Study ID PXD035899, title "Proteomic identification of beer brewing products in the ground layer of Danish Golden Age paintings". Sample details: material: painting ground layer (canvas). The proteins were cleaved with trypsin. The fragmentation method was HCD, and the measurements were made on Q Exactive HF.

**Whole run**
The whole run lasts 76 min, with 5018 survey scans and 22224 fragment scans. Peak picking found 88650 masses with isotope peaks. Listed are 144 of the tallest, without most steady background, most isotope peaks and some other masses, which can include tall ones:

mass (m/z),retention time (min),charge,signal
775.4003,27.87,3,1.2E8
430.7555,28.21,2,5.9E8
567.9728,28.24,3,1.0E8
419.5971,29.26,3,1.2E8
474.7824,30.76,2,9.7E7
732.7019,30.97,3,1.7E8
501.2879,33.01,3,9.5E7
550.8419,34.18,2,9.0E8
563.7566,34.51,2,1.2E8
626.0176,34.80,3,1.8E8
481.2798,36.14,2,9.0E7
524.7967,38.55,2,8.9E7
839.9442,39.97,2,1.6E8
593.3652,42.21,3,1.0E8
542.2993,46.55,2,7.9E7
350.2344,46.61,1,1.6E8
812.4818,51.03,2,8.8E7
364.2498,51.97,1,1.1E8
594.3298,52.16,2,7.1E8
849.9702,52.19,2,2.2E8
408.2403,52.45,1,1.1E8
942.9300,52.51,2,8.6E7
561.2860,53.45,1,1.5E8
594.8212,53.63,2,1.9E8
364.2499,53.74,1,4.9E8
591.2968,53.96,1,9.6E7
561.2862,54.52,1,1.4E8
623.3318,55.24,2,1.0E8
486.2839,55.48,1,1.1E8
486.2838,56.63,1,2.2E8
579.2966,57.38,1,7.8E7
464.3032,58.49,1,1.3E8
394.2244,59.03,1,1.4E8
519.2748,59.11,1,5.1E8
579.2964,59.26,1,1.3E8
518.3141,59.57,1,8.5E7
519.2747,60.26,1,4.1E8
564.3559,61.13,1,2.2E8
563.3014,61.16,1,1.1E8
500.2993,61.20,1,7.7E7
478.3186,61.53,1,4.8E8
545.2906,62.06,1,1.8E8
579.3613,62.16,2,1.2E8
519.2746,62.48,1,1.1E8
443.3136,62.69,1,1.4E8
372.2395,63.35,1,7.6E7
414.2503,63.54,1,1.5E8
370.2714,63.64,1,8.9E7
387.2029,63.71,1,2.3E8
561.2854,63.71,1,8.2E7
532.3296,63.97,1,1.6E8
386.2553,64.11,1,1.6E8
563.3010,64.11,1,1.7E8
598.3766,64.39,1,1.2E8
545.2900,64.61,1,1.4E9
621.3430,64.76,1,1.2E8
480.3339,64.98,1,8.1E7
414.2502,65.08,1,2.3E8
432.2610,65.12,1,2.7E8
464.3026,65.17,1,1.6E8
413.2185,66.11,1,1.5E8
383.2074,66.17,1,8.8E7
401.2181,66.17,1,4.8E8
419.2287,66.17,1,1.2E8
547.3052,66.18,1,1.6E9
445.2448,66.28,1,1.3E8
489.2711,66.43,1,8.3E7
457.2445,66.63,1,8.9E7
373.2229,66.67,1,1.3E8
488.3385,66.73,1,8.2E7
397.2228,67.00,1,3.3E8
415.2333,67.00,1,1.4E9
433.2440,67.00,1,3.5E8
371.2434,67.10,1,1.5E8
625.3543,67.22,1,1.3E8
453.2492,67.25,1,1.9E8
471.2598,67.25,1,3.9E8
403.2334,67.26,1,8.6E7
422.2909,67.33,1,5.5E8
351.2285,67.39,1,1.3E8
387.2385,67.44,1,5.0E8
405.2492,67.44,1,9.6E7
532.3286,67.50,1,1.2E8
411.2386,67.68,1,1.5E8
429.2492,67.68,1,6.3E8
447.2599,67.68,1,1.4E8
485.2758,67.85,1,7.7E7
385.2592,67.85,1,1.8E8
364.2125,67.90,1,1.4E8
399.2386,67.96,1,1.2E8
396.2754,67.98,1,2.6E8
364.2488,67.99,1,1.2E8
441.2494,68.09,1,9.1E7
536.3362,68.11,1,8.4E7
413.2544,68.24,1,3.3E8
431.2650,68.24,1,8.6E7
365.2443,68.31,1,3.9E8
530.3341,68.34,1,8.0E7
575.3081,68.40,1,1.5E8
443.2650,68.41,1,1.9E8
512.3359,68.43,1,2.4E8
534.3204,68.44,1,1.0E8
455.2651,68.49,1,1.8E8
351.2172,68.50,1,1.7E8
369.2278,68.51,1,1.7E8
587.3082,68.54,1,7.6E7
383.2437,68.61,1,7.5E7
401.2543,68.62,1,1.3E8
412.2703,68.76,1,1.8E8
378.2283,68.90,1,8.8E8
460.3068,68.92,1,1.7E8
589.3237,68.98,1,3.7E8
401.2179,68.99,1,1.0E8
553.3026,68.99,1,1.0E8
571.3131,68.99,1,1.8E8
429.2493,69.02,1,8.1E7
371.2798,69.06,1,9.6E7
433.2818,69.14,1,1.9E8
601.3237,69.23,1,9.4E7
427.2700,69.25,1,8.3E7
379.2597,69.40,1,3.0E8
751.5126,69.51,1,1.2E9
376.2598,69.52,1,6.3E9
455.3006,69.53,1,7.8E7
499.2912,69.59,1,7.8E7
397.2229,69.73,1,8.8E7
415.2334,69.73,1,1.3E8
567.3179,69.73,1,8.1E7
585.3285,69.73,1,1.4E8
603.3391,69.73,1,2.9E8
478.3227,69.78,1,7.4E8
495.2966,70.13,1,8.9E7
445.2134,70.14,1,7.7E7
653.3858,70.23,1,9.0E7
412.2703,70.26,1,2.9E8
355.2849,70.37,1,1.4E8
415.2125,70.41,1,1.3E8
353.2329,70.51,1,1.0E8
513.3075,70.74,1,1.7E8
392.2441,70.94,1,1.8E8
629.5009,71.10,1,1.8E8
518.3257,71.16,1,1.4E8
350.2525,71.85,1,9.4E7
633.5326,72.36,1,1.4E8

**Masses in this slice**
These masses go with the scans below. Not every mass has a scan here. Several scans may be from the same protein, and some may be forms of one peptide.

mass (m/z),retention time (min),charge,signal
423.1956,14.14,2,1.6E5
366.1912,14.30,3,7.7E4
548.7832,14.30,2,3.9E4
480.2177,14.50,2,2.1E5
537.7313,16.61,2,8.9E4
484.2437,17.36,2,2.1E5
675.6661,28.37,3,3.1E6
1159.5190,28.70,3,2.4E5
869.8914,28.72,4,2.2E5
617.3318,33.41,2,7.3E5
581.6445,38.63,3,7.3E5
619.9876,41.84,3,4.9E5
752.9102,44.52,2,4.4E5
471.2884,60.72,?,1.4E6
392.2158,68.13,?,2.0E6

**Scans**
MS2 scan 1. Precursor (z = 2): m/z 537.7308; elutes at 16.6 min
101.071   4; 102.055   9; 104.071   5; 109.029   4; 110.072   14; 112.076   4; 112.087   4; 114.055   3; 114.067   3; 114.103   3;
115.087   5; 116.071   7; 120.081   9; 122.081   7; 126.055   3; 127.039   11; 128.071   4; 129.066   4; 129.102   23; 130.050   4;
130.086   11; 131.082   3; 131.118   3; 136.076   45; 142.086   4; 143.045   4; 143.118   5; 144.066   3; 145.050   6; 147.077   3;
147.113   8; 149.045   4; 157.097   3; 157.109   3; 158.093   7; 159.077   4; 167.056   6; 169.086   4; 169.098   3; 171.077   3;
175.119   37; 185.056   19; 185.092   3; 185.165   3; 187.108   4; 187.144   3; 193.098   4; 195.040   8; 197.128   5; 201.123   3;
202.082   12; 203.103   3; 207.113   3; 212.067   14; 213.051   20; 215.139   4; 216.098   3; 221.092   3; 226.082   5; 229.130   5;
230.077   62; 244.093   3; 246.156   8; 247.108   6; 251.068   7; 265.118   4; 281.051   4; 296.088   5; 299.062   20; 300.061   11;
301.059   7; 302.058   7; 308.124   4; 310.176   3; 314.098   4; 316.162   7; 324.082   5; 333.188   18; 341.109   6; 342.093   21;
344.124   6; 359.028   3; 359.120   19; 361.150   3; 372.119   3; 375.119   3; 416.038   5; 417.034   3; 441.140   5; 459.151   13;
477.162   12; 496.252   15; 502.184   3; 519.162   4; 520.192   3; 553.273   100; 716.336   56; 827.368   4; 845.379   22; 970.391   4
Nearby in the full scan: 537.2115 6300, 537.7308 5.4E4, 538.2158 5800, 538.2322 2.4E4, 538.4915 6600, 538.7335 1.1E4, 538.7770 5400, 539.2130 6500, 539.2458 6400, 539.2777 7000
Candidate sequences:
* DNEYGYSAR (0.99)
From: Glyceraldehyde-3-phosphate dehydrogenase 1 (TDH1, P00360, Saccharomyces cerevisiae)
Marked peaks: 553.273 -> y5 | 230.077 -> b2 | 716.336 -> y6 | 136.076 -> immonium Y | 175.119 -> y1 | 845.379 -> y7 | 342.093 -> b3-17 | 213.051 -> b2-17 | 359.120 -> b3 | 333.188 -> y3 | 496.252 -> y4 | 212.067 -> b2-18 | 202.082 -> a2 | 102.055 -> immonium E | 246.156 -> y2 | 316.162 -> y3-17 | 158.093 -> y1-17 | 341.109 -> b3-18 | 229.130 -> y2-17 | 226.082 -> internal NE-18 | 827.368 -> y7-18 | 159.077 -> internal SA | 193.098 -> internal YG-28 | 112.087 -> immonium R-17 | 308.124 -> internal GYS | 131.082 -> internal SA-28 | 221.092 -> internal YG | 216.098 -> internal NE-28 | 244.093 -> internal NE | 157.109 -> y1-18

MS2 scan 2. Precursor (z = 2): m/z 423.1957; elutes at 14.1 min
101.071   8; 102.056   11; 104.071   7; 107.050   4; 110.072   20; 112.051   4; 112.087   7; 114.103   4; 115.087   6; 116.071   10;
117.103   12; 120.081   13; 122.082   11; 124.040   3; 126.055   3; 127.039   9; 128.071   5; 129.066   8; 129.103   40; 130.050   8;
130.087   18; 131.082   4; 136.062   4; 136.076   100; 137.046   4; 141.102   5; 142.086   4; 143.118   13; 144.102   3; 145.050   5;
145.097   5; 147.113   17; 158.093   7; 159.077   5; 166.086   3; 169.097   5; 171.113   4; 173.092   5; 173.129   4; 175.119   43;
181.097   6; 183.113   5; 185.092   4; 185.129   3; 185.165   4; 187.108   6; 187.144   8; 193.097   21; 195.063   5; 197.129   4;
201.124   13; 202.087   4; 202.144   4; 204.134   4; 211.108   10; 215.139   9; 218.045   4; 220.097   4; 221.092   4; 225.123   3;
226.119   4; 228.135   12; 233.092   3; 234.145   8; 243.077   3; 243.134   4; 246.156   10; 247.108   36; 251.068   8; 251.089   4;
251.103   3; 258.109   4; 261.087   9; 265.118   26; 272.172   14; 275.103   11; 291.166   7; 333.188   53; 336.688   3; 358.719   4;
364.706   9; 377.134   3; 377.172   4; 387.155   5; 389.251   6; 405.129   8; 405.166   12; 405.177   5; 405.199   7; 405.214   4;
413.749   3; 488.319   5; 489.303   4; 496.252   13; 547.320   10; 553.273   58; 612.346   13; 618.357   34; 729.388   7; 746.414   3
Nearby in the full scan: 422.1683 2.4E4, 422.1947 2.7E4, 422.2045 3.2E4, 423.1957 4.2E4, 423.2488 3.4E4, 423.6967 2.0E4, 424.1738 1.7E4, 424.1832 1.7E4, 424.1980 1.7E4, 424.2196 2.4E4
Compared with scan 1, this peptide measures about 229.07 Da lighter. Shared peaks include scan 1's y1, y2, y3, y4 and y5.
Candidate sequences:
* EYGYSAR (0.98)
From: Glyceraldehyde-3-phosphate dehydrogenase 1 (TDH1, P00360, Saccharomyces cerevisiae)
Marked peaks: 136.076 -> immonium Y | 553.273 -> y5 | 333.188 -> y3 | 175.119 -> y1 | 265.118 -> a2 | 496.252 -> y4 | 275.103 -> b2-18 | 102.056 -> a1 | 246.156 -> y2 | 158.093 -> y1-17 | 112.087 -> immonium R-17

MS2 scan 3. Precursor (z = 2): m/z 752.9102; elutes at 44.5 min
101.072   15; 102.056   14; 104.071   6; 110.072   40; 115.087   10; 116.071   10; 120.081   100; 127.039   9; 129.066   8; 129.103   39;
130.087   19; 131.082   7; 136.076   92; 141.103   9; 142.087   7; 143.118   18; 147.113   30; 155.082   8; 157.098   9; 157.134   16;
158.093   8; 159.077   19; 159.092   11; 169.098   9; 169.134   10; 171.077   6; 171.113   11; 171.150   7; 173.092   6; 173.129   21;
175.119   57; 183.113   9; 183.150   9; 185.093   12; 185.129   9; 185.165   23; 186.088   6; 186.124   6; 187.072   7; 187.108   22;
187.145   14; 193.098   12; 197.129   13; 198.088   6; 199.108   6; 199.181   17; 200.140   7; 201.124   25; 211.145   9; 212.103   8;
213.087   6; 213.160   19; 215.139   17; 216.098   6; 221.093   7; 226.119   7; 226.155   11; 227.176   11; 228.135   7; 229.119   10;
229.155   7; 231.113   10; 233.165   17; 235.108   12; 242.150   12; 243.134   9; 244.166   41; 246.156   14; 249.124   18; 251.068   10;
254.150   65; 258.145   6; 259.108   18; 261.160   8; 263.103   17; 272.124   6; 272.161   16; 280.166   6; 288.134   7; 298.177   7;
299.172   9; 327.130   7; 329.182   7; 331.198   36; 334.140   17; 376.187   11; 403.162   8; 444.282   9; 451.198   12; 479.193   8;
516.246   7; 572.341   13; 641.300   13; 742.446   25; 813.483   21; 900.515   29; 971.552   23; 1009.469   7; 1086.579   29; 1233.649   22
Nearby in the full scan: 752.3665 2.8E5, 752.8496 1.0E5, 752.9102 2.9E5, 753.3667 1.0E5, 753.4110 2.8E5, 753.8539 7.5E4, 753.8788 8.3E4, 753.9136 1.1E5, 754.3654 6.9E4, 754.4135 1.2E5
Candidate sequences:
* ASIFDASAGIQLSPK (0.99)
From: Glyceraldehyde-3-phosphate dehydrogenase 1 (TDH1, P00360, Saccharomyces cerevisiae)
Marked peaks: 120.081 -> immonium F | 254.150 -> b3-18 | 244.166 -> y2 | 129.103 -> y1-18 | 331.198 -> y3 | 147.113 -> y1 | 1086.579 -> y11 | 900.515 -> y9 | 742.446 -> y7 | 971.552 -> y10 | 1233.649 -> y12 | 813.483 -> y8 | 130.087 -> y1-17 | 159.077 -> b2 | 334.140 -> internal FDA | 272.161 -> b3 | 101.072 -> immonium Q | 572.341 -> y5 | 242.150 -> internal AGI | 226.155 -> y2-18 | 376.187 -> internal IFD | 299.172 -> internal GIQ | 444.282 -> y4 | 298.177 -> internal LSP | 329.182 -> internal QLS | 131.082 -> a2 | 516.246 -> b5-18 | 198.088 -> internal SAG-18 | 280.166 -> internal LSP-18 | 216.098 -> internal SAG

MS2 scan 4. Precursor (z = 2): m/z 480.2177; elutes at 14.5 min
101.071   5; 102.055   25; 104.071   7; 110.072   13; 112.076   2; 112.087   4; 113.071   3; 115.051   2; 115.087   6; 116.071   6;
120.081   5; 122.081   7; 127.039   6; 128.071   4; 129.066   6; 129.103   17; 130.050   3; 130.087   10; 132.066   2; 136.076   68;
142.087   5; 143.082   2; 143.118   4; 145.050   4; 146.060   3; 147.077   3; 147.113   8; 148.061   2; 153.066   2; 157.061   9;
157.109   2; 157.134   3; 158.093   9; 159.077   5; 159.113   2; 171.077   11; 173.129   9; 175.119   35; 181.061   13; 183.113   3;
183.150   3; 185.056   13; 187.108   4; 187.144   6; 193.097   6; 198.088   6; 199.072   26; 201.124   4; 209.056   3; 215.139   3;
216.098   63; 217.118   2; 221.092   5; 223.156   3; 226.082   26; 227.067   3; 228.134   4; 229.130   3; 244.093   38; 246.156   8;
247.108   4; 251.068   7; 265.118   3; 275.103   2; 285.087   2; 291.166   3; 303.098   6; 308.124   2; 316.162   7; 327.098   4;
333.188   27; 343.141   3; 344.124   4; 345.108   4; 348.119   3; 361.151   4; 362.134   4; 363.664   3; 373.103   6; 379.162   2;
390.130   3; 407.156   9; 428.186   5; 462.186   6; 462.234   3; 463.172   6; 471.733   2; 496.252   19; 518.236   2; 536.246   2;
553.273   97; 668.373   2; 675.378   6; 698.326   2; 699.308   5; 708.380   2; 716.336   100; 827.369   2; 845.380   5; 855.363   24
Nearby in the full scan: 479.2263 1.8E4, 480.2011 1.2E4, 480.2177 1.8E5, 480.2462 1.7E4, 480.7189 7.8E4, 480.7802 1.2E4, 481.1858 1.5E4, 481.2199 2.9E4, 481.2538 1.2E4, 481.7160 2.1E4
Compared with scan 2, this peptide measures about 114.04 Da heavier. Shared peaks include that scan's y1, y2, y3, y4 and y5.
Candidate sequences:
* NEYGYSAR (0.99)
From: Glyceraldehyde-3-phosphate dehydrogenase 1 (TDH1, P00360, Saccharomyces cerevisiae)
Marked peaks: 716.336 -> y6 | 553.273 -> y5 | 136.076 -> immonium Y | 216.098 -> a2 | 244.093 -> b2 | 175.119 -> y1 | 333.188 -> y3 | 226.082 -> b2-18 | 102.055 -> immonium E | 496.252 -> y4 | 158.093 -> y1-17 | 407.156 -> b3 | 246.156 -> y2 | 316.162 -> y3-17 | 193.097 -> internal YG-28 | 845.380 -> y7 | 159.077 -> internal SA | 221.092 -> internal YG | 699.308 -> y6-17 | 112.087 -> immonium R-17 | 229.130 -> y2-17 | 227.067 -> b2-17 | 390.130 -> b3-17 | 157.109 -> y1-18 | 379.162 -> a3 | 698.326 -> y6-18 | 536.246 -> y5-17 | 827.369 -> y7-18 | 308.124 -> internal GYS

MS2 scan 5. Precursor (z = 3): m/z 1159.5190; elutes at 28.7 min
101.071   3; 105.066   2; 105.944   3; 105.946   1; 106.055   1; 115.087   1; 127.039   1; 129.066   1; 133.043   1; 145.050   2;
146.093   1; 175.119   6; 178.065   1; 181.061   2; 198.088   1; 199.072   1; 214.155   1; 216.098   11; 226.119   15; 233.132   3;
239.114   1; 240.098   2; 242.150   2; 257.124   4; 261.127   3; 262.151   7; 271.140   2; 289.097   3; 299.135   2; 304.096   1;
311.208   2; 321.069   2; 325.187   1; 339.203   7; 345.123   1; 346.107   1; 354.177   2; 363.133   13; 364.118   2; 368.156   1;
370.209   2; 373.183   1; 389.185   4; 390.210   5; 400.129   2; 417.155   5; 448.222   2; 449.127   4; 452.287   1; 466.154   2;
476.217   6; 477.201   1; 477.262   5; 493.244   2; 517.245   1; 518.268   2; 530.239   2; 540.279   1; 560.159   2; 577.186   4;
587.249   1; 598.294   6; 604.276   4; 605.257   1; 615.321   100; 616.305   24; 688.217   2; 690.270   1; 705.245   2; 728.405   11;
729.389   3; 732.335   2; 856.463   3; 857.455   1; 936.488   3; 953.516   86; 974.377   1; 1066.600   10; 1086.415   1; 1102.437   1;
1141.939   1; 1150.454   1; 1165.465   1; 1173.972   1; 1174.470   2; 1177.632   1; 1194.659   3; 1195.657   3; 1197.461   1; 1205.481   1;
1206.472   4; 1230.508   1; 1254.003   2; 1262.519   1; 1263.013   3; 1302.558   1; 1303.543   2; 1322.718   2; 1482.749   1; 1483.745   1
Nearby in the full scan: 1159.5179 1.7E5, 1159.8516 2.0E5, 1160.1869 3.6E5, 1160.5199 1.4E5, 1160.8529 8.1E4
Candidate sequences:
* SQMLQQSSC[Carbamidomethyl]HMMQQQC[Carbamidomethyl]C[Carbamidomethyl]QQLPQIPQQSR with an M+1 precursor (0.85)
* SQM[Oxidation]LQQSSC[Carbamidomethyl]HVM[Oxidation]QQQC[Carbamidomethyl]C[Carbamidomethyl]QQLPQIPEQSR (0.05)
From: a variant or close relative of Low molecular weight glutenin subunit (GluB3-1, B2Y2Q2, Triticum aestivum)
Marked peaks for the leading candidate: 615.321 -> y5 | 953.516 -> y8 | 226.119 -> internal PQ | 216.098 -> b2 | 728.405 -> y6 | 1066.600 -> y9 | 262.151 -> y2 | 339.203 -> internal QLP | 175.119 -> y1 | 598.294 -> y5-17 | 477.262 -> y8^2 | 390.210 -> y3 | 417.155 -> internal QQC[Carbamidomethyl] | 577.186 -> internal QQC[Carbamidomethyl]C[Carbamidomethyl] | 257.124 -> internal QQ | 449.127 -> internal QC[Carbamidomethyl]C[Carbamidomethyl] | 289.097 -> internal QC[Carbamidomethyl] | 1195.657 -> y10 M+1 | 1194.659 -> y10 | 936.488 -> y8-17 | 856.463 -> y7 | 101.071 -> immonium Q | 518.268 -> y4 | 321.069 -> internal C[Carbamidomethyl]C[Carbamidomethyl] | 354.177 -> internal PQQ | 1322.718 -> y11 | 242.150 -> internal LQ | 370.209 -> internal LQQ | 530.239 -> internal C[Carbamidomethyl]QQL | 1483.745 -> y12 M+1 | 373.183 -> y3-17 | 198.088 -> b2-18 | 1482.749 -> y12 | 199.072 -> b2-17 | 452.287 -> internal LPQI | 1177.632 -> y10-17 | 214.155 -> internal LQ-28 | 133.043 -> immonium C(cam)

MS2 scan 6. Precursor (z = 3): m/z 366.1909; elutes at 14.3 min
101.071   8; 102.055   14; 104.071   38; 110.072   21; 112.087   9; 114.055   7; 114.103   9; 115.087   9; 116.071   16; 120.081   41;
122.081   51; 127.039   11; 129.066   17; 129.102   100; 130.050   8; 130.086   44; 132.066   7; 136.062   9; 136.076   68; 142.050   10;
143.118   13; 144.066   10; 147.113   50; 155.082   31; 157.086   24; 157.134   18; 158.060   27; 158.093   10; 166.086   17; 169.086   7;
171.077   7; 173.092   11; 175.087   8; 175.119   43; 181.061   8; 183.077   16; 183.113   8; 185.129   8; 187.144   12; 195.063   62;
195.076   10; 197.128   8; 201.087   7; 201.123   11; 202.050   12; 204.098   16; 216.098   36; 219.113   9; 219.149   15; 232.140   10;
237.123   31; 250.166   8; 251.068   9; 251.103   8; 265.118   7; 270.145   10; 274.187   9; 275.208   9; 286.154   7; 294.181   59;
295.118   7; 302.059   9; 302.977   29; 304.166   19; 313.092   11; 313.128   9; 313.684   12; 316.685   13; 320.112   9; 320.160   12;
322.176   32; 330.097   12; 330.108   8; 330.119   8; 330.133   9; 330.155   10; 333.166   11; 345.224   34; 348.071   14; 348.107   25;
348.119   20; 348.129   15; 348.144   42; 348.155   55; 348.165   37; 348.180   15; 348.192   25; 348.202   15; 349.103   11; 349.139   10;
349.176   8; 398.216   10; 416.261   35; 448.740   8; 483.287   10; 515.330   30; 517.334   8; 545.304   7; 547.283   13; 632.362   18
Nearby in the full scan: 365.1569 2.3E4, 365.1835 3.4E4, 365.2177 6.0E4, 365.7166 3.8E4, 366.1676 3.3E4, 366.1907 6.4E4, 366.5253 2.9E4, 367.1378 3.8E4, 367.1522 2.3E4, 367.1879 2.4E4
Candidate sequences:
* EATYDQ[Deamidated]IKK (0.80)
* something else (0.20)
From: Glyceraldehyde-3-phosphate dehydrogenase 1 (TDH1, P00360, Saccharomyces cerevisiae), if the peptide is right
Marked peaks: 129.102 -> y1-18 | 136.076 -> immonium Y | 147.113 -> y1 | 130.086 -> y1-17 | 632.362 -> y5 | 183.077 -> b2-18 | 102.055 -> a1 | 316.685 -> y5^2 | 173.092 -> a2 | 398.216 -> y6^2 | 275.208 -> y2 | 517.334 -> y4 | 448.740 -> y7^2 | 201.087 -> b2

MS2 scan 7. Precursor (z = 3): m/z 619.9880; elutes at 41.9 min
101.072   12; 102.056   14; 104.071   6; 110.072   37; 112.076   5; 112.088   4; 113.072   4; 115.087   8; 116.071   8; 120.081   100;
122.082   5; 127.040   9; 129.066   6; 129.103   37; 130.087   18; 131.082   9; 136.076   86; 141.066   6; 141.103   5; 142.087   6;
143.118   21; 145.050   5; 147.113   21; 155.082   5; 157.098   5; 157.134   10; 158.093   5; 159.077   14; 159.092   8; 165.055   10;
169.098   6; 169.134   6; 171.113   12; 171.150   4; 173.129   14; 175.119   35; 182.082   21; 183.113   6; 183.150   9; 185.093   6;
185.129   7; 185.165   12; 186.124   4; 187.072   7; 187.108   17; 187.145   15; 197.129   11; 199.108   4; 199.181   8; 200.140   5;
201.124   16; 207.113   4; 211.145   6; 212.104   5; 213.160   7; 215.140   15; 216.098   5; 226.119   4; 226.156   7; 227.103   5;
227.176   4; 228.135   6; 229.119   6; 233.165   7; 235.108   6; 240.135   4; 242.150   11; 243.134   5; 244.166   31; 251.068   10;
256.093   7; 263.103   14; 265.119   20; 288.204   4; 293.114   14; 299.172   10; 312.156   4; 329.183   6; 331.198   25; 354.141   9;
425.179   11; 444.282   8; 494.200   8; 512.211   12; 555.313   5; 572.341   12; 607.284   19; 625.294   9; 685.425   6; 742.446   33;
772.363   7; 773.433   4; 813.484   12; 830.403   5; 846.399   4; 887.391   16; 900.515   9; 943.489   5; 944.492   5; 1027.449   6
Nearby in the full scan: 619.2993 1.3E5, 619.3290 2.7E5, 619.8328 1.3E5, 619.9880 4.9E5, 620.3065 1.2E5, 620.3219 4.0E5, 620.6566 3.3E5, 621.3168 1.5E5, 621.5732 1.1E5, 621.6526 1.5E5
Compared with scan 3, the neutral mass is about 353.14 Da heavier. Shared peaks include scan 3's y1, y2, y3, y4, y5, y7, y8 and y9. Moved by the same mass: scan 3's b2 to 512.211 (b5 here), b3 to 625.294 (b6 here).
Candidate sequences:
* DTHASIFDASAGIQLSPK (0.99)
From: Glyceraldehyde-3-phosphate dehydrogenase 1 (TDH1, P00360, Saccharomyces cerevisiae)
Marked peaks: 120.081 -> immonium F | 110.072 -> immonium H | 129.103 -> y1-18 | 742.446 -> y7 | 244.166 -> y2 | 331.198 -> y3 | 147.113 -> y1 | 607.284 -> b6-18 | 130.087 -> y1-17 | 887.391 -> b8 | 813.484 -> y8 | 512.211 -> b5 | 101.072 -> immonium Q | 572.341 -> y5 | 425.179 -> b4 | 242.150 -> internal AGI | 299.172 -> internal GIQ | 625.294 -> b6 | 900.515 -> y9 | 354.141 -> b3 | 444.282 -> y4 | 494.200 -> b5-18 | 772.363 -> b7 | 226.156 -> y2-18 | 1027.449 -> b10-18 | 329.183 -> internal QLS | 685.425 -> y6 | 157.098 -> y3-18^2 | 216.098 -> internal SAG | 555.313 -> y5-17

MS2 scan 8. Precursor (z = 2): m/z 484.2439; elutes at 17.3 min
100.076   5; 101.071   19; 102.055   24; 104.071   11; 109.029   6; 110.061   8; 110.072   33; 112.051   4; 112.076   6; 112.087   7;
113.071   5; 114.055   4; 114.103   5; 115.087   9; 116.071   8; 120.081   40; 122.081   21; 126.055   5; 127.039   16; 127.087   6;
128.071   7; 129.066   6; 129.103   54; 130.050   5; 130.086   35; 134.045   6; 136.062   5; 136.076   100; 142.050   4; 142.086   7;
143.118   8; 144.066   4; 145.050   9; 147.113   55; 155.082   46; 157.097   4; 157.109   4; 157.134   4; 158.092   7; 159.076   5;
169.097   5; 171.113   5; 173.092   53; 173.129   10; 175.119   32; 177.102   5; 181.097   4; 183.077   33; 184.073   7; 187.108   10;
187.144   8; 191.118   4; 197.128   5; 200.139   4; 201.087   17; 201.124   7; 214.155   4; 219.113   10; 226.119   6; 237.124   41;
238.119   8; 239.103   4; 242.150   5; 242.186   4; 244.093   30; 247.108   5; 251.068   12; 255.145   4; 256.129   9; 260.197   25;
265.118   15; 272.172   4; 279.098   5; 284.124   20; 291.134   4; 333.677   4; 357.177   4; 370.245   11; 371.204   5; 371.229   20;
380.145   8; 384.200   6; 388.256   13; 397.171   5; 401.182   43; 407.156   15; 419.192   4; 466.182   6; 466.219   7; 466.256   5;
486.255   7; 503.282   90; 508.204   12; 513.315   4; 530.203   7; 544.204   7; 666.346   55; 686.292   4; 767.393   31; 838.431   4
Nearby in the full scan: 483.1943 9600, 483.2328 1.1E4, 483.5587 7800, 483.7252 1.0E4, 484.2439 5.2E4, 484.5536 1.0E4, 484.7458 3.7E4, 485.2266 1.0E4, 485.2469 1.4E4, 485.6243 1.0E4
Candidate sequences:
* EATYDQIK (0.99)
From: Glyceraldehyde-3-phosphate dehydrogenase 1 (TDH1, P00360, Saccharomyces cerevisiae)
Marked peaks: 136.076 -> immonium Y | 503.282 -> y4 | 666.346 -> y5 | 147.113 -> y1 | 129.103 -> y1-18 | 173.092 -> a2 | 237.124 -> internal TY-28 | 130.086 -> y1-17 | 183.077 -> b2-18 | 767.393 -> y6 | 244.093 -> internal DQ | 260.197 -> y2 | 102.055 -> a1 | 371.229 -> y3-17 | 284.124 -> b3-18 | 101.071 -> immonium Q | 201.087 -> b2 | 265.118 -> internal TY | 407.156 -> internal YDQ | 388.256 -> y3 | 508.204 -> internal TYDQ | 370.245 -> y3-18 | 380.145 -> internal TYD | 486.255 -> y4-17 | 384.200 -> y6^2 | 279.098 -> internal YD | 247.108 -> internal TY-18 | 242.150 -> internal QI | 357.177 -> internal DQI | 242.186 -> y2-18 | 838.431 -> y7 | 333.677 -> y5^2 | 214.155 -> internal QI-28

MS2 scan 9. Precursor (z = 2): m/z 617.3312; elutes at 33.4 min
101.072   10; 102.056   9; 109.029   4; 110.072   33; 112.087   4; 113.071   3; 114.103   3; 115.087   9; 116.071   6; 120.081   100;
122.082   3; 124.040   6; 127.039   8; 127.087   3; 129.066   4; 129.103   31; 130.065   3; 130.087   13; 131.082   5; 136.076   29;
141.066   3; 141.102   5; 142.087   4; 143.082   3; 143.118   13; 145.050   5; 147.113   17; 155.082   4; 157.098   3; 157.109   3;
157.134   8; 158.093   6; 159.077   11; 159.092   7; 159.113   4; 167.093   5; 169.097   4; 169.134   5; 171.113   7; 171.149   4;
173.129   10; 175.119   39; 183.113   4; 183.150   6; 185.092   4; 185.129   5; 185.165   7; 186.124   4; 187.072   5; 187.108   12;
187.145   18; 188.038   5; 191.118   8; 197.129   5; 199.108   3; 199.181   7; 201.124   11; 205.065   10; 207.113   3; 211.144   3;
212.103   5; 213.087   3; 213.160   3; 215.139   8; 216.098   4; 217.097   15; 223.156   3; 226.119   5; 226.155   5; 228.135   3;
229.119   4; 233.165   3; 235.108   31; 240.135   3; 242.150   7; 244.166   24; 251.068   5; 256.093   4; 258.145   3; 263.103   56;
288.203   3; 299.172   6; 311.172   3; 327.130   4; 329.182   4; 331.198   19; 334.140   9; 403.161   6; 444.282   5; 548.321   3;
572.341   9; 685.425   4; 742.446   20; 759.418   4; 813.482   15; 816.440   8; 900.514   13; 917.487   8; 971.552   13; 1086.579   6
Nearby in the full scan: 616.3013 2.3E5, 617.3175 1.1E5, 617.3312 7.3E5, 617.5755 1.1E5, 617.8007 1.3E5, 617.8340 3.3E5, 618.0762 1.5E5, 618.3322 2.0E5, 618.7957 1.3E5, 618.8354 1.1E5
Relative to scan 3, the neutral mass is about 271.16 Da lighter. Recurring here: scan 3's y3, y4, y5, y7, y8, y9, y10 and y11.
Candidate sequences:
* FDASAGIQLSPK (0.99)
From: Glyceraldehyde-3-phosphate dehydrogenase 1 (TDH1, P00360, Saccharomyces cerevisiae) (or a close relative)
Marked peaks: 120.081 -> immonium F | 263.103 -> b2 | 129.103 -> y1-18 | 235.108 -> a2 | 244.166 -> y2 | 742.446 -> y7 | 331.198 -> y3 | 147.113 -> y1 | 813.482 -> y8 | 971.552 -> y10 | 130.087 -> y1-17 | 900.514 -> y9 | 101.072 -> immonium Q | 334.140 -> b3 | 572.341 -> y5 | 242.150 -> internal AGI | 1086.579 -> y11 | 299.172 -> internal GIQ | 403.161 -> b4-18 | 444.282 -> y4 | 226.155 -> y2-18 | 216.098 -> internal SAG | 685.425 -> y6 | 329.182 -> internal QLS | 311.172 -> internal QLS-18

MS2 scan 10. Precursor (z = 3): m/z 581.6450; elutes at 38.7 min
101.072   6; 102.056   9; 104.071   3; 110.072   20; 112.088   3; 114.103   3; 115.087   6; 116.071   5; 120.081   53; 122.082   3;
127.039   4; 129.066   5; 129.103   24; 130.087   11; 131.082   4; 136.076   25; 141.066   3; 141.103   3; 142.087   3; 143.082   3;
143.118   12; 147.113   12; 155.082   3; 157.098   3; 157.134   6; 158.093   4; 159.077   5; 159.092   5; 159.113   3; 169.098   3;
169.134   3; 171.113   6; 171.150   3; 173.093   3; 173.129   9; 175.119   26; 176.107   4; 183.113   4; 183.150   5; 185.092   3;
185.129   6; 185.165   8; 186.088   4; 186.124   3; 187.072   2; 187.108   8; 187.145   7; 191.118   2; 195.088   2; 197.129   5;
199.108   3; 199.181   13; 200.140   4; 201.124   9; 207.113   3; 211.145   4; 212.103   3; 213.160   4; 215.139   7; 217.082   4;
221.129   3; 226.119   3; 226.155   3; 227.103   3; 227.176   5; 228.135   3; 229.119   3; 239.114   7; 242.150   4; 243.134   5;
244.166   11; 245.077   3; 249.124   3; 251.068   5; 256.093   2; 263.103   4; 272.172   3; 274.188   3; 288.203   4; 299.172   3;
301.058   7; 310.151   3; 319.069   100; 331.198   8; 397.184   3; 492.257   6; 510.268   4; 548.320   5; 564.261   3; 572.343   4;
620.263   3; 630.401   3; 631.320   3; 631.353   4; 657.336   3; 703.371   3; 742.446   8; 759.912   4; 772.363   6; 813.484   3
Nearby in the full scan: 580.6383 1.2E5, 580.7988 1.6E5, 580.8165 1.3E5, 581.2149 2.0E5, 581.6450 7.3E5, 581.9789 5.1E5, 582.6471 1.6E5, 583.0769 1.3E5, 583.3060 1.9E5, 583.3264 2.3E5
Against scan 7, this peptide measures about 115.03 Da lighter. The peaks in common include that scan's y1, y2, y3, y5, y7 and y8. Shifted by that mass: scan 7's b3 to 239.114 (b2 here), b4 to 310.151 (b3 here), b5 to 397.184 (b4 here), b6 to 510.268 (b5 here), b7 to 657.336 (b6 here).
Candidate sequences:
* THASIFDASAGIQLSPK (0.99)
From: Glyceraldehyde-3-phosphate dehydrogenase 1 (TDH1, P00360, Saccharomyces cerevisiae)
Marked peaks: 120.081 -> immonium F | 129.103 -> y1-18 | 110.072 -> immonium H | 147.113 -> y1 | 130.087 -> y1-17 | 244.166 -> y2 | 331.198 -> y3 | 742.446 -> y7 | 239.114 -> b2 | 101.072 -> immonium Q | 772.363 -> b7 | 492.257 -> b5-18 | 242.150 -> internal AGI | 510.268 -> b5 | 572.343 -> y5 | 310.151 -> b3 | 226.155 -> y2-18 | 157.098 -> y3-18^2 | 299.172 -> internal GIQ | 397.184 -> b4 | 813.484 -> y8 | 657.336 -> b6

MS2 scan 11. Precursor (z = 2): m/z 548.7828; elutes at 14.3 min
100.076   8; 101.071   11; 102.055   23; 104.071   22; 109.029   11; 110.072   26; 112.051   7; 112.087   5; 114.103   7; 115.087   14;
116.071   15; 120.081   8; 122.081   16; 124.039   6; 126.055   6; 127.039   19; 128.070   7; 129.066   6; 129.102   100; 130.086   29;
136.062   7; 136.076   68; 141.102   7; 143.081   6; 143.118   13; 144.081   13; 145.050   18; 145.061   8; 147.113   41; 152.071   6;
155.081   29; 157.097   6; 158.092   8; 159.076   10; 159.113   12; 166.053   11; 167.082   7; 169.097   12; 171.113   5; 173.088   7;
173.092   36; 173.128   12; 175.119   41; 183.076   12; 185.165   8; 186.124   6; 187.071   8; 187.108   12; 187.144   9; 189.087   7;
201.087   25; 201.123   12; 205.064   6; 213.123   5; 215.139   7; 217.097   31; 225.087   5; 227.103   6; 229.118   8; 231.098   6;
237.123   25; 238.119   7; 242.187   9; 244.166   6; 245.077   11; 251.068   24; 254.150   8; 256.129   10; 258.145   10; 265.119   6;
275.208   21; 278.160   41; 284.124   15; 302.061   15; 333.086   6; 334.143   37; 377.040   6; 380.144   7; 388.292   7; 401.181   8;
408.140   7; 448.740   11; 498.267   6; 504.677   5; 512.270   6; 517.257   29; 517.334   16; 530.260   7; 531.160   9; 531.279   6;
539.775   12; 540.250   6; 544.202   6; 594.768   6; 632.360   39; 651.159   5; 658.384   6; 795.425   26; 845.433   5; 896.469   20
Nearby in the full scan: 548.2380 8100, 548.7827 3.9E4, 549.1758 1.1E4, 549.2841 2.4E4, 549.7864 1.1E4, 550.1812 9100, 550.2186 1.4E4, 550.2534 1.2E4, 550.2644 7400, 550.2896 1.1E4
Compared with scan 8, this peptide measures about 129.08 Da heavier. The peaks in common include scan 8's b2 and y1. Moved by the same mass, divided by the ion's charge: scan 8's y3 to 517.334 (y4 here), y4 to 632.360 (y5 here), y5 to 795.425 (y6 here), y6 to 896.469 (y7 here), y6^2 to 448.740 (y7^2 here).
Candidate sequences:
* EATYDQ[Deamidated]IKK (0.99)
From: Glyceraldehyde-3-phosphate dehydrogenase 1 (TDH1, P00360, Saccharomyces cerevisiae)
Marked peaks: 129.102 -> y1-18 | 136.076 -> immonium Y | 147.113 -> y1 | 632.360 -> y5 | 173.092 -> a2 | 130.086 -> y1-17 | 795.425 -> y6 | 201.087 -> b2 | 102.055 -> a1 | 275.208 -> y2 | 896.469 -> y7 | 517.334 -> y4 | 284.124 -> b3-18 | 539.775 -> parent-18^2 | 183.076 -> b2-18 | 448.740 -> y7^2 | 408.140 -> internal YDQ[Deamidated] | 388.292 -> y3 | 380.144 -> internal TYD

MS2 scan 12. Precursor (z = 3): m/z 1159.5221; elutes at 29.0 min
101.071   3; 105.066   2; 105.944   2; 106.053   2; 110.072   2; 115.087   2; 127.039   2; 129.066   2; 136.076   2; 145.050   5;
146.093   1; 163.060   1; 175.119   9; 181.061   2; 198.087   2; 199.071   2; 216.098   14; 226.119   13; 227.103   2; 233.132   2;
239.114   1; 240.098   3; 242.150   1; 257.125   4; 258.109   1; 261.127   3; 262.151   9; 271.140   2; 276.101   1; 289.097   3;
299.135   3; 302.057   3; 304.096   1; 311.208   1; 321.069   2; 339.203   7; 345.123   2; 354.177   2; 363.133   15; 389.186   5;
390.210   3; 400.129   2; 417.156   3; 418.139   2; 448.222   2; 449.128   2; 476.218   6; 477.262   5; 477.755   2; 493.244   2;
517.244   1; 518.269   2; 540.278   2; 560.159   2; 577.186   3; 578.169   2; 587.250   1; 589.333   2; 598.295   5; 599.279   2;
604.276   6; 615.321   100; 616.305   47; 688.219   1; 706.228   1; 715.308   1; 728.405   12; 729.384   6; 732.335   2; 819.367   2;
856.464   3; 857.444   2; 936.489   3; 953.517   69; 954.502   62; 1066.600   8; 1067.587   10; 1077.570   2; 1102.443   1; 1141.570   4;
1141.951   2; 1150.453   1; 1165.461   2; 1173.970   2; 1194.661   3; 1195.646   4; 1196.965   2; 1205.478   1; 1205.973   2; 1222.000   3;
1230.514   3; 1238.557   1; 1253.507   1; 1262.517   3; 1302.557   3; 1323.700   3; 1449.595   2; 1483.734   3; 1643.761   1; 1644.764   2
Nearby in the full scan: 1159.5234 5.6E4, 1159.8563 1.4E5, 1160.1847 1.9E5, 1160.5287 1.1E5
Candidate sequences:
* SQM[Oxidation]LQQSSC[Carbamidomethyl]HVM[Oxidation]QQQC[Carbamidomethyl]C[Carbamidomethyl]QQLPQIPEQSR (0.99)
From: Glutenin, low molecular weight subunit PTDUCD1 (P16315, Triticum aestivum)
Marked peaks: 954.502 -> y8 | 616.305 -> y5 | 363.133 -> b3 | 216.098 -> b2 | 226.119 -> internal PQ | 1067.587 -> y9 | 262.151 -> y2 | 175.119 -> y1 | 339.203 -> internal QLP | 476.218 -> b4 | 729.384 -> y6 | 604.276 -> b5 | 389.186 -> internal QM[Oxidation]L | 598.295 -> y5-18 | 257.125 -> internal QQ | 1195.646 -> y10 | 101.071 -> immonium Q | 390.210 -> y3 | 1483.734 -> y12 | 936.489 -> y8-18 | 577.186 -> internal QQC[Carbamidomethyl]C[Carbamidomethyl] | 240.098 -> internal EQ-18 | 299.135 -> b3-64 | 1323.700 -> y11 | 261.127 -> internal M[Oxidation]L | 289.097 -> internal QC[Carbamidomethyl] | 1302.557 -> b11 | 417.156 -> internal QQC[Carbamidomethyl] | 732.335 -> b6 | 1205.973 -> b19^2 M+1 | 857.444 -> y7 | 599.279 -> y5-17 | 449.128 -> internal QC[Carbamidomethyl]C[Carbamidomethyl] | 448.222 -> a4 | 233.132 -> internal M[Oxidation]L-28 | 321.069 -> internal C[Carbamidomethyl]C[Carbamidomethyl] | 540.278 -> b5-64 | 110.072 -> immonium H | 477.755 -> y8^2 | 199.071 -> b2-17 | 198.087 -> b2-18 | 1449.595 -> b12 | 227.103 -> internal PE | 819.367 -> b7 | 1644.764 -> y13 M+1 | 345.123 -> b3-18 | 1196.965 -> b19-17^2 | 587.250 -> b5-17 | 715.308 -> b6-17 | 1205.478 -> b19^2 | 517.244 -> internal QM[Oxidation]LQ | 276.101 -> internal QM[Oxidation] | 258.109 -> internal EQ | 1238.557 -> b11-64 | 242.150 -> internal LQ | 1253.507 -> b20-17^2 | 1643.761 -> y13

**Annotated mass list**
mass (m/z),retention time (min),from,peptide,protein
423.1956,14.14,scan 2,EYGYSAR,TDH1
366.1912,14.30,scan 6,EATYDQ[Deamidated]IKK (uncertain),"TDH1, if the peptide is right"
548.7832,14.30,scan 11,EATYDQ[Deamidated]IKK,TDH1
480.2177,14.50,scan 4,NEYGYSAR,TDH1
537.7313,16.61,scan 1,DNEYGYSAR,TDH1
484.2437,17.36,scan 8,EATYDQIK,TDH1
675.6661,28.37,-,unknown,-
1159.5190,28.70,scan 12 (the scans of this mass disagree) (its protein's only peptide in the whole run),SQM[Oxidation]LQQSSC[Carbamidomethyl]HVM[Oxidation]QQQC[Carbamidomethyl]C[Carbamidomethyl]QQLPQIPEQSR,"Glutenin, low molecular weight subunit PTDUCD1 (P16315) (rests on one peptide)"
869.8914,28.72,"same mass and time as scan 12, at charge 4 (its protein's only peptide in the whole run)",SQM[Oxidation]LQQSSC[Carbamidomethyl]HVM[Oxidation]QQQC[Carbamidomethyl]C[Carbamidomethyl]QQLPQIPEQSR,"Glutenin, low molecular weight subunit PTDUCD1 (P16315) (rests on one peptide)"
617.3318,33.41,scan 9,FDASAGIQLSPK,TDH1 (or a close relative)
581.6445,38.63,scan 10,THASIFDASAGIQLSPK,TDH1
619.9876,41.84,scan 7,DTHASIFDASAGIQLSPK,TDH1
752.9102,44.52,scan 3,ASIFDASAGIQLSPK,TDH1
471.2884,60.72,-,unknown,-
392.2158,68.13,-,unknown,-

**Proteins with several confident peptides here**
- Scans 1, 2, 3, 4, 7, 8, 9, 10 and 11: 9 peptides of Glyceraldehyde-3-phosphate dehydrogenase 1 (TDH1, P00360, Saccharomyces cerevisiae). These scans cover residues 250-258, 287-304 and 313-321 of its 332 residues. 1 of the peptides could also come from a close relative. Scan 6 may belong here too.